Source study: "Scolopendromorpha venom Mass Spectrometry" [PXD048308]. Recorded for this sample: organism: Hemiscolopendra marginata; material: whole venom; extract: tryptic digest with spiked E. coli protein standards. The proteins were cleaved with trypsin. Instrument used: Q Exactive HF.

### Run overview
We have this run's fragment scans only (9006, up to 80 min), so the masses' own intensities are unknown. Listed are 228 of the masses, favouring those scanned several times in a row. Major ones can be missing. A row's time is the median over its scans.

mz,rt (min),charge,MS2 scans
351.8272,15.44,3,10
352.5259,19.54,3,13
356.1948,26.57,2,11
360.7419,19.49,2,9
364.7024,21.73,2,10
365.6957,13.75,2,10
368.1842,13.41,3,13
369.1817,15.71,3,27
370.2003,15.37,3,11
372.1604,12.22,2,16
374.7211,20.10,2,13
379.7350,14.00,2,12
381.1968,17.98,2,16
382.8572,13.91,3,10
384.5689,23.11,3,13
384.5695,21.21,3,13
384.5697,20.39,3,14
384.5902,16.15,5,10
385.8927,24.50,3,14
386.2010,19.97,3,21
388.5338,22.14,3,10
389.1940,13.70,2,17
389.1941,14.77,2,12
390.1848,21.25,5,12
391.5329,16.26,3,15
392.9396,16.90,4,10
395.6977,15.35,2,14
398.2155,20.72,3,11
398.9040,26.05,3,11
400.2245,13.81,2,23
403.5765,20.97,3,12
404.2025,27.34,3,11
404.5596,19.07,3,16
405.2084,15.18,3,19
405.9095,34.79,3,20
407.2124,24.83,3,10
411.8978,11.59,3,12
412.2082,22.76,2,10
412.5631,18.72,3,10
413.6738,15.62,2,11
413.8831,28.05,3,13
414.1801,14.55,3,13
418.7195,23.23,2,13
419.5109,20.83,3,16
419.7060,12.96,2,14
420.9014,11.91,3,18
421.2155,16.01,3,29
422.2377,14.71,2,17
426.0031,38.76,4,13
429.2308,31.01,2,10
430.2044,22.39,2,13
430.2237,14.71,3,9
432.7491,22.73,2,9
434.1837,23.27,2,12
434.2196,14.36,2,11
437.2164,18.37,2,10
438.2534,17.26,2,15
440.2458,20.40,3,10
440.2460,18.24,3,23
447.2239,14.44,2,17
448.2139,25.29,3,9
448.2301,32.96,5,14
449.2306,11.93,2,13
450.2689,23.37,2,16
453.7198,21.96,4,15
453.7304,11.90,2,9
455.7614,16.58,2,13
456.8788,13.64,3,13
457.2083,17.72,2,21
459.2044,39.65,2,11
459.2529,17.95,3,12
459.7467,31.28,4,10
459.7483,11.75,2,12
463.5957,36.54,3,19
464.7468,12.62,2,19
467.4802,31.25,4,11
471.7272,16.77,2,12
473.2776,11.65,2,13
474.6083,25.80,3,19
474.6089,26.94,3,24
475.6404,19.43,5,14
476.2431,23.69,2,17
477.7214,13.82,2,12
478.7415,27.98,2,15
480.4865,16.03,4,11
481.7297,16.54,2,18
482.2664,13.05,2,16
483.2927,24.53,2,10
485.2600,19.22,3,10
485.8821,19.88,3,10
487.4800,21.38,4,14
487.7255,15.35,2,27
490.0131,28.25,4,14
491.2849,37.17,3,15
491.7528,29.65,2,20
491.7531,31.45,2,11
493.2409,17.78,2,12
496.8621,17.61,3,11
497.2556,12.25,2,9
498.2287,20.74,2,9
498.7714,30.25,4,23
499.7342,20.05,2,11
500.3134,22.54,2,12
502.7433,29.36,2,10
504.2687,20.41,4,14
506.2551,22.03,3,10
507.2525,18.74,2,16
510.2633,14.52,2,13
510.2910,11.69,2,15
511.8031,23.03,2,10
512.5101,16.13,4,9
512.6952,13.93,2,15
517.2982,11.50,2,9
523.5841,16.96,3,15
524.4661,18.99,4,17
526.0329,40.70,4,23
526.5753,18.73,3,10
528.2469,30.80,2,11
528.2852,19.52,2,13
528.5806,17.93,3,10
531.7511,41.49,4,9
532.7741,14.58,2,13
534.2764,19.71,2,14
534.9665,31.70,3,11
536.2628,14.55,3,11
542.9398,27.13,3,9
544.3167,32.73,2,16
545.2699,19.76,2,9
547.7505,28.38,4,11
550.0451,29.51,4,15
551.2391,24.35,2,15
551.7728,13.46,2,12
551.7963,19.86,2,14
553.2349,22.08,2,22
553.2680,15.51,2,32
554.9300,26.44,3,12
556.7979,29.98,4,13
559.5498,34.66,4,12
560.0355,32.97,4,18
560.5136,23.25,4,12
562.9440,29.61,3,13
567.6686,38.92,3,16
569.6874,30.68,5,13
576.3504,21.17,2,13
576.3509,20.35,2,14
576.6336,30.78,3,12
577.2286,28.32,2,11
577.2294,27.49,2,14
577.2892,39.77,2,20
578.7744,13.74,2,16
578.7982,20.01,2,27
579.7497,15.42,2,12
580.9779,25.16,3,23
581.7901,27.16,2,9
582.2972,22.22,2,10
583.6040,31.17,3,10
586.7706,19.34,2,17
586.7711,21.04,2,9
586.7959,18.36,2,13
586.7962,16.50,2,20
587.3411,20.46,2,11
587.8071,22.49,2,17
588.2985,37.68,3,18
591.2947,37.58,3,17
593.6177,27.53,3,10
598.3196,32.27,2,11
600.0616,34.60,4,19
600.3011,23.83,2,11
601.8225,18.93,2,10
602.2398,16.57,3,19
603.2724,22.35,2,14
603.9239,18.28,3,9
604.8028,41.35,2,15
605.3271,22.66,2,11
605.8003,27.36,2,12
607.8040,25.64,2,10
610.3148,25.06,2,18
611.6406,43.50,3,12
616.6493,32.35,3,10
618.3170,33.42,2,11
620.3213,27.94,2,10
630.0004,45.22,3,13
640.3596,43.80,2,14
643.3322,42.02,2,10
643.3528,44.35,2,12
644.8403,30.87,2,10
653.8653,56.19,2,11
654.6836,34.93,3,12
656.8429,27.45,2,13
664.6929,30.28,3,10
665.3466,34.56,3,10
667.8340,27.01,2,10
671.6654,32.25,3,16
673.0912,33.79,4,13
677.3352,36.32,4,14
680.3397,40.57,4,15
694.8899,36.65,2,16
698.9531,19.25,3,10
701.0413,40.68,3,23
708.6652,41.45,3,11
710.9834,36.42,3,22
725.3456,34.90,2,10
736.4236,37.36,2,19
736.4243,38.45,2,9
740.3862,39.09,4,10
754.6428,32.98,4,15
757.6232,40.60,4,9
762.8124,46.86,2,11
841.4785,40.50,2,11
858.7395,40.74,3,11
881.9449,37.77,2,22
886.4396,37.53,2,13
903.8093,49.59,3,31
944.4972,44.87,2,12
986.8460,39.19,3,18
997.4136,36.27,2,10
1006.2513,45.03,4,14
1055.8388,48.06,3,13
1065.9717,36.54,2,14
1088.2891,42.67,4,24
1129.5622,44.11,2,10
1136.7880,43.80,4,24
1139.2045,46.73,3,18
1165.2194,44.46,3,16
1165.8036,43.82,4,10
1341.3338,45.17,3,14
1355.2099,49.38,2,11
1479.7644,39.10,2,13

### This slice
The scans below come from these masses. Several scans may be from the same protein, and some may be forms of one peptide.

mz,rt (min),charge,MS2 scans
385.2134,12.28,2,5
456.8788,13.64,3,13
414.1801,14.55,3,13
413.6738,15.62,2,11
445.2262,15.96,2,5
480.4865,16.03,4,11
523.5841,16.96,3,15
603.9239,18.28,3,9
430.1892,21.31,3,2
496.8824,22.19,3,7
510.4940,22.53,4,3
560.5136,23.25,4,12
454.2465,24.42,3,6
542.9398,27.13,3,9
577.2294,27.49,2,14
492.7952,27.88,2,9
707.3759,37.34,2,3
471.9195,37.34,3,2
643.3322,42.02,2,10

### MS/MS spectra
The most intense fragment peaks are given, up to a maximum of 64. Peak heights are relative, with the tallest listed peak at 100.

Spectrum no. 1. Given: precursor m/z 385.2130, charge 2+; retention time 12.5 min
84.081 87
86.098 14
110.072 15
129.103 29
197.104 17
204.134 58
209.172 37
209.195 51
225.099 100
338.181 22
Peak annotations: b2 (225.099); imm K-NH3 (84.081); y2 (204.134); y1-H2O (129.103); b3 (338.181); a2 (197.104); imm H (110.072); imm L/I (86.098)
ID: SHIVEGK (95%)

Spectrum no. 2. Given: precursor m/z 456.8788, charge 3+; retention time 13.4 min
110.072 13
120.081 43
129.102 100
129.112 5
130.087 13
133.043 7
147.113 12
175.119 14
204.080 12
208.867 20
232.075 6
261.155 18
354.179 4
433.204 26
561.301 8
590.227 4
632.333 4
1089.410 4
Peak annotations: y1-H2O (129.102); imm F (120.081); y5 (433.204); y3 (261.155); y1-NH3 (130.087); internal C[+57.0215]A-CO (204.080); y1 (147.113); y6 (561.301); imm C(cam) (133.043); internal C[+57.0215]A (232.075); b5 (590.227); y7 (632.333)
ID: KC[+57.0215]ADDFAKGDGGK (99%)

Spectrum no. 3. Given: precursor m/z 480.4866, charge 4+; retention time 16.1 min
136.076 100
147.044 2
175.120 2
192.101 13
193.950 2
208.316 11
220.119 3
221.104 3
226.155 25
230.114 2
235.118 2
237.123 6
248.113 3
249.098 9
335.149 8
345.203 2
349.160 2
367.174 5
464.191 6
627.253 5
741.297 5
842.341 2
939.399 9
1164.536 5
Peak annotations: imm Y (136.076); internal PK (226.155); y7 (939.399); y2 (335.149); a2 (237.123); y3 (464.191); y9 (1164.536); internal TQH (367.174); y4 (627.253); y5 (741.297); y6 (842.341); internal TQH-H2O (349.160); y1 (175.120); internal HP (235.118); internal TQ (230.114)
ID: YTQHPKPKPTNYEC[+57.0215]R (99%)

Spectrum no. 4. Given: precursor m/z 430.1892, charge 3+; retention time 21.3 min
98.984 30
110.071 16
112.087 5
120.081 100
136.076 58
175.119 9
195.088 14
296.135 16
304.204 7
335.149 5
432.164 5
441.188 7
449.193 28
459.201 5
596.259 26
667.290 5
Peak annotations: imm F (120.081); imm Y (136.076); y3 (449.193); y4 (596.259); imm H (110.071); b3 (296.135); b2 (195.088); y1 (175.119); b4-H2O (441.188); y5 (667.290); b4 (459.201); y3-NH3 (432.164); y2 (335.149); imm R-NH3 (112.087)
ID: GHTYYAFNC[+57.0215]R (99%)

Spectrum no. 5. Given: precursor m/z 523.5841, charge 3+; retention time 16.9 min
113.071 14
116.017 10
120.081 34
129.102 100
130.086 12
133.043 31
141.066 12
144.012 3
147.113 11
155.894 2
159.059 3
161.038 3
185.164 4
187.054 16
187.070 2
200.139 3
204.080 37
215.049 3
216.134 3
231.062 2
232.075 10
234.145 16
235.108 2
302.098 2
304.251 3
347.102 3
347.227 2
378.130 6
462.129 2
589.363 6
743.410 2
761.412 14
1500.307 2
Peak annotations: y1-H2O (129.102); a2 (204.080); imm F (120.081); a1 (133.043); y2 (234.145); y8 (761.412); y1-NH3 (130.086); y1 (147.113); b2 (232.075); y6 (589.363); internal DDF (378.130); b3 (347.102); internal AK (200.139); y2-H2O (216.134); internal ADD (302.098); y8-H2O (743.410); internal DD (231.062); internal AD (187.070); b4 (462.129); y3 (347.227)
ID: C[+57.0215]ADDFAKGDGGKISK (99%)

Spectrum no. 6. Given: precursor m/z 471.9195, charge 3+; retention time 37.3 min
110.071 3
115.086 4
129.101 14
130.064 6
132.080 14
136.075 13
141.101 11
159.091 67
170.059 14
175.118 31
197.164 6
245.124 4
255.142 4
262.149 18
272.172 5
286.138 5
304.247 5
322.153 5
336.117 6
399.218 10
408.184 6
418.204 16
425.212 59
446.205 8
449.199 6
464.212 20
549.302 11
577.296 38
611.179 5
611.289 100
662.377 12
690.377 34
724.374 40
Peak annotations: y4 (611.289); imm W (159.091); y3 (425.212); y5 (724.374); b5 (577.296); b6 (690.377); y1 (175.118); b4 (464.212); y2 (262.149); imm Y (136.075); a5 (549.302); internal GDIL (399.218); b4-H2O (446.205); internal YGD (336.117); y3-NH3 (408.184); internal YGDI (449.199); internal GDI (286.138); y2-NH3 (245.124)
ID: KYGDILIWYSR (90%)

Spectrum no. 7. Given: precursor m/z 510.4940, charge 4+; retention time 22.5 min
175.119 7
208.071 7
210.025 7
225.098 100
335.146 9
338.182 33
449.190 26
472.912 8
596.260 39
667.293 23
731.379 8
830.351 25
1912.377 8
Against scan 4, the neutral mass is about 750.40 Da heavier. The peaks in common include that scan's y1, y2, y3, y4 and y5.
Peak annotations: b2 (225.098); y4 (596.260); b3 (338.182); y3 (449.190); y6 (830.351); y5 (667.293); y2 (335.146); y1 (175.119)
ID: SHIVEGKGHTYYAFNC[+57.0215]R (99%)

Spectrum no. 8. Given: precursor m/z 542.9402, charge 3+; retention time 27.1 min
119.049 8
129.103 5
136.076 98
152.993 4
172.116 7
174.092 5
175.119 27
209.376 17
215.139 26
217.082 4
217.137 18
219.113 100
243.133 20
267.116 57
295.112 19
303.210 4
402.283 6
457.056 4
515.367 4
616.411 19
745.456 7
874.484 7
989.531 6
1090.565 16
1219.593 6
Peak annotations: imm Y (136.076); a2 (267.116); y1 (175.119); internal TI (215.139); internal IE (243.133); y5 (616.411); b2 (295.112); y9 (1090.565); y6 (745.456); y7 (874.484); y8 (989.531); y3 (402.283); y10 (1219.593); internal TD (217.082); y2 (303.210); y4 (515.367)
ID: YMIETDEETIVKR (99%)

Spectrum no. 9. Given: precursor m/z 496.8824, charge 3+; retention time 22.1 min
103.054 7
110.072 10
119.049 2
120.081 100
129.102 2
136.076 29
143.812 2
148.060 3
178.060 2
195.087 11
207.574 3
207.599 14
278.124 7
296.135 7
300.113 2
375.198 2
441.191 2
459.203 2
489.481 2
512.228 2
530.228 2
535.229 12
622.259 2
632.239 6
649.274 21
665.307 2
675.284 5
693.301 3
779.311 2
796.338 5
Compared with scan 4, the neutral mass is about 200.08 Da heavier. The peaks in common include scan 4's b2, b3 and b4. Shifted by that mass: that scan's y1 to 375.198 (y3 here), y2 to 535.229 (y4 here), y3 to 649.274 (y5 here), y4 to 796.338 (y6 here).
Peak annotations: imm F (120.081); imm Y (136.076); y5 (649.274); y4 (535.229); b2 (195.087); imm H (110.072); b3-H2O (278.124); b3 (296.135); y5-NH3 (632.239); y6 (796.338); b6-H2O (675.284); y1 (148.060); b6 (693.301); b4-H2O (441.191); a6 (665.307); y3 (375.198); b4 (459.203); b5 (622.259); y6-NH3 (779.311)
ID: GHTYYAFNC[+57.0215]RAE (99%)

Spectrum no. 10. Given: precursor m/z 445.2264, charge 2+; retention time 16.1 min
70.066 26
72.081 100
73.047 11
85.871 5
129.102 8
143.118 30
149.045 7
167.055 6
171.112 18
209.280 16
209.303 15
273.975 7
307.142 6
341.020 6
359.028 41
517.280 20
Peak annotations: imm V (72.081); a2 (143.118); imm P (70.066); y4 (517.280); b2 (171.112); y1-H2O (129.102); y2 (307.142)
ID: VASDPIC[+57.0215]K (90%)

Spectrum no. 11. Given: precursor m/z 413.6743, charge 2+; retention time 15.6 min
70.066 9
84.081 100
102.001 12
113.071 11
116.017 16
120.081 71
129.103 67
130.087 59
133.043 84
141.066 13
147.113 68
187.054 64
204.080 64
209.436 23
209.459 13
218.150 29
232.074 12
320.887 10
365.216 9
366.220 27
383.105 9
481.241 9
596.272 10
Peak annotations: imm K-NH3 (84.081); a1 (133.043); imm F (120.081); y1 (147.113); y1-H2O (129.103); a2 (204.080); y1-NH3 (130.087); y2 (218.150); b2 (232.074); y3 (365.216)
ID: C[+57.0215]ADDFAK (98%)

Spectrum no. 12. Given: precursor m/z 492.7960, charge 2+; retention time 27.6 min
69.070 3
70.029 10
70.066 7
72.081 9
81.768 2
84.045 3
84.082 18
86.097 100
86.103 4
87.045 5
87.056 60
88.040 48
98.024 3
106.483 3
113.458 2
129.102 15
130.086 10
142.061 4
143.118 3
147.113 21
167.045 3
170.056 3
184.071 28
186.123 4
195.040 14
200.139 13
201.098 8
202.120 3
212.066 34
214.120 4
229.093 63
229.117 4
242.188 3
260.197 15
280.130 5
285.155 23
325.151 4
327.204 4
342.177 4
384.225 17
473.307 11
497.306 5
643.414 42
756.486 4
Peak annotations: imm L/I (86.097); b2 (229.093); a1 (87.056); y6 (643.414); b2-NH3 (212.066); internal NIG (285.155); y1 (147.113); imm K-NH3 (84.082); internal GINV (384.225); y1-H2O (129.102); y2 (260.197); y4 (473.307); y1-NH3 (130.086); imm V (72.081); a2 (201.098); b3-NH3 (325.151); internal NV (214.120); b3 (342.177); internal NV-CO (186.123); internal INV (327.204); y2-H2O (242.188)
ID: NNIGINVLK (99%)

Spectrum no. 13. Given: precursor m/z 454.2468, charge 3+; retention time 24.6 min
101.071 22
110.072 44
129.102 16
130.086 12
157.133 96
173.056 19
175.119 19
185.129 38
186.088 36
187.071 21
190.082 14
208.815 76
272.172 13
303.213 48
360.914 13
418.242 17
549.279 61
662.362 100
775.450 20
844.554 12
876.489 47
Peak annotations: y5 (662.362); a2 (157.133); y4 (549.279); y2 (303.213); y7 (876.489); b2 (185.129); internal GQ (186.088); imm Q (101.071); internal AD (187.071); y6 (775.450); internal DG (173.056); y3 (418.242); y1-H2O (129.102); y1-NH3 (130.086)
ID: LADGQTLLMDRK (99%)

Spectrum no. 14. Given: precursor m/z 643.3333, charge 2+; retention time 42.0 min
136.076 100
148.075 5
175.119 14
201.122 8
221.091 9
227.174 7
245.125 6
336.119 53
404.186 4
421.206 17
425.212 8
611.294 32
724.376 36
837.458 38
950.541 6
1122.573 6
Relative to scan 6, this peptide measures about 128.08 Da lighter. The peaks in common include that scan's y1, y3, y4 and y5. Shifted by that mass: scan 6's b4 to 336.119 (b3 here).
Peak annotations: imm Y (136.076); b3 (336.119); y6 (837.458); y5 (724.376); y4 (611.294); y1 (175.119); b2 (221.091); y3 (425.212); internal IL (227.174); y7 (950.541); y2-NH3 (245.125)
ID: YGDILIWYSR (99%)

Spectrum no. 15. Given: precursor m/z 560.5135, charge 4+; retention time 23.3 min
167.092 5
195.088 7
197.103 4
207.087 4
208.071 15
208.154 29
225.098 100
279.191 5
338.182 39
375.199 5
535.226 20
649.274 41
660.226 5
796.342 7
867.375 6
Against scan 7, this peptide measures about 200.08 Da heavier. Shared peaks include that scan's b2 and b3. Shifted by that mass: that scan's y1 to 375.199 (y3 here), y2 to 535.226 (y4 here), y3 to 649.274 (y5 here), y4 to 796.342 (y6 here), y5 to 867.375 (y7 here).
Peak annotations: b2 (225.098); y5 (649.274); b3 (338.182); y4 (535.226); y6 (796.342); internal GH (195.088); y7 (867.375); y3 (375.199); internal GH-CO (167.092); a2 (197.103); b2-H2O (207.087)
ID: SHIVEGKGHTYYAFNC[+57.0215]RAE (90%)

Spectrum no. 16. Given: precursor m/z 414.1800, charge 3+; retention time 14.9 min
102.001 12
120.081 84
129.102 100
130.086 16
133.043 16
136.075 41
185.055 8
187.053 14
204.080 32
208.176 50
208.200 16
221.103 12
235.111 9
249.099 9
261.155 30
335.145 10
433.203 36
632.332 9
Compared with scan 2, the neutral mass is about 128.10 Da lighter. Recurring here: that scan's y3, y5 and y7.
Peak annotations: y1-H2O (129.102); imm F (120.081); y5 (433.203); a2 (204.080); y3 (261.155); a1 (133.043); y1-NH3 (130.086); y7 (632.332)
ID: C[+57.0215]ADDFAKGDGGK (90%)

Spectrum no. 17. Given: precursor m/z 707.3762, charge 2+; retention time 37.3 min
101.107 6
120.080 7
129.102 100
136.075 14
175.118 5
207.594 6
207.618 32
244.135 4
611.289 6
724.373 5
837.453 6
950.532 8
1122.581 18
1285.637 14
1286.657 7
The same neutral mass as scan 6, in a different charge state and at about the same time. The peaks in common include that scan's y1, y4 and y5.
Peak annotations: y9 (1122.581); imm Y (136.075); y10 (1285.637); y7 (950.532); y6 (837.453); a1 (101.107); y4 (611.289); y1 (175.118); y5 (724.373); y2-H2O (244.135)
ID: KYGDILIWYSR (90%)

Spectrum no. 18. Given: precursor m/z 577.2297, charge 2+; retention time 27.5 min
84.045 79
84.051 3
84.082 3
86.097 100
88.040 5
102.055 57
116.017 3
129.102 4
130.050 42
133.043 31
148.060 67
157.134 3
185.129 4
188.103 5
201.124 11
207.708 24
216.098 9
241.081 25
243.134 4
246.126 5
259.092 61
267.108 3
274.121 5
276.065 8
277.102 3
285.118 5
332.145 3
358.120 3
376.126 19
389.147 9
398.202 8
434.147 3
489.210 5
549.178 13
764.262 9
Peak annotations: imm L/I (86.097); imm E-H2O (84.045); y1 (148.060); y2-H2O (259.092); imm E (102.055); y1-H2O (130.050); imm C(cam) (133.043); b3 (376.126); internal C[+57.0215]LC[+57.0215]D (549.178); internal LC[+57.0215]D (389.147); b6 (764.262); b2 (216.098); internal C[+57.0215]D (276.065); imm D (88.040); b4 (489.210); a2 (188.103); internal C[+57.0215]L (274.121); internal C[+57.0215]L-CO (246.126); internal IE (243.134); b3-H2O (358.120); internal C[+57.0215]LC[+57.0215] (434.147); y2 (277.102)
ID: NTC[+57.0215]LC[+57.0215]DIEE (99%)

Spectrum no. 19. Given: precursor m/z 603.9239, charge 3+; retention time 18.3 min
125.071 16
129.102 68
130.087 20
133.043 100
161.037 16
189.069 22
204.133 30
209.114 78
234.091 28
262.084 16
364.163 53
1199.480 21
Peak annotations: a1 (133.043); y1-H2O (129.102); y3 (364.163); y2 (204.133); a2 (234.091); y1-NH3 (130.087); b2 (262.084)
ID: C[+57.0215]TTLHTC[+57.0215]ESNEIC[+57.0215]GK (60%)

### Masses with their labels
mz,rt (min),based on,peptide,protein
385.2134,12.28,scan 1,SHIVEGK,SLPTX11 (A0A646QCQ6)
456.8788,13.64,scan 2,KC[+57.0215]ADDFAKGDGGK,SLPTX15 (A0A646QEE0)
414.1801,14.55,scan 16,C[+57.0215]ADDFAKGDGGK,SLPTX15 (A0A646QEE0)
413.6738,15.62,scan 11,C[+57.0215]ADDFAK,SLPTX15 (A0A646QEE0)
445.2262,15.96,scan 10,VASDPIC[+57.0215]K,U-SLPTX11 (A0A646QF65)
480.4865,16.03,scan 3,YTQHPKPKPTNYEC[+57.0215]R,SLPTX15 (A0A646QEE0)
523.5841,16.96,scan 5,C[+57.0215]ADDFAKGDGGKISK,SLPTX15 (A0A646QEE0)
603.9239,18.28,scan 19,C[+57.0215]TTLHTC[+57.0215]ESNEIC[+57.0215]GK (uncertain),"U-SLPTX11 (A0A646QF65), if the peptide is right"
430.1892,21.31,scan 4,GHTYYAFNC[+57.0215]R,SLPTX11 (A0A646QCQ6)
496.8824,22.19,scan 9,GHTYYAFNC[+57.0215]RAE,SLPTX11 (A0A646QCQ6)
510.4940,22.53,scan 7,SHIVEGKGHTYYAFNC[+57.0215]R,SLPTX11 (A0A646QCQ6)
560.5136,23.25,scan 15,SHIVEGKGHTYYAFNC[+57.0215]RAE,SLPTX11 (A0A646QCQ6)
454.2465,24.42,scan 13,LADGQTLLMDRK,U-SLPTX11 (A0A646QF65)
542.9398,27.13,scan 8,YMIETDEETIVKR,SLPTX11 (A0A646QCQ6)
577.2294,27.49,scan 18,NTC[+57.0215]LC[+57.0215]DIEE,SLPTX15 (A0A646QEE0)
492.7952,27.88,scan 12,NNIGINVLK,SLPTX11 (A0A646QCQ6)
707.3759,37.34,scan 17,KYGDILIWYSR,SLPTX11 (A0A646QCQ6)
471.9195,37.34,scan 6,KYGDILIWYSR,SLPTX11 (A0A646QCQ6)
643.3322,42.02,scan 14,YGDILIWYSR,SLPTX11 (A0A646QCQ6)

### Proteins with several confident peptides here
- Scans 1, 4, 6, 7, 8, 9, 12, 14, 15 and 17: 9 peptides of SLPTX11 (A0A646QCQ6, Hemiscolopendra marginata). These scans cover residues 27-39, 62-70, 127-137 and 217-235 of its 235 residues.
- Scans 2, 3, 5, 11, 16 and 18: 6 peptides of SLPTX15 (A0A646QEE0, Hemiscolopendra marginata). These scans cover residues 28-42, 44-59 and 66-74 of its 74 residues.
- Scans 10 and 13: 2 peptides of U-SLPTX11 (A0A646QF65, Hemiscolopendra marginata). These scans cover residues 44-51 and 180-191 of its 224 residues. Scan 19 may belong here too.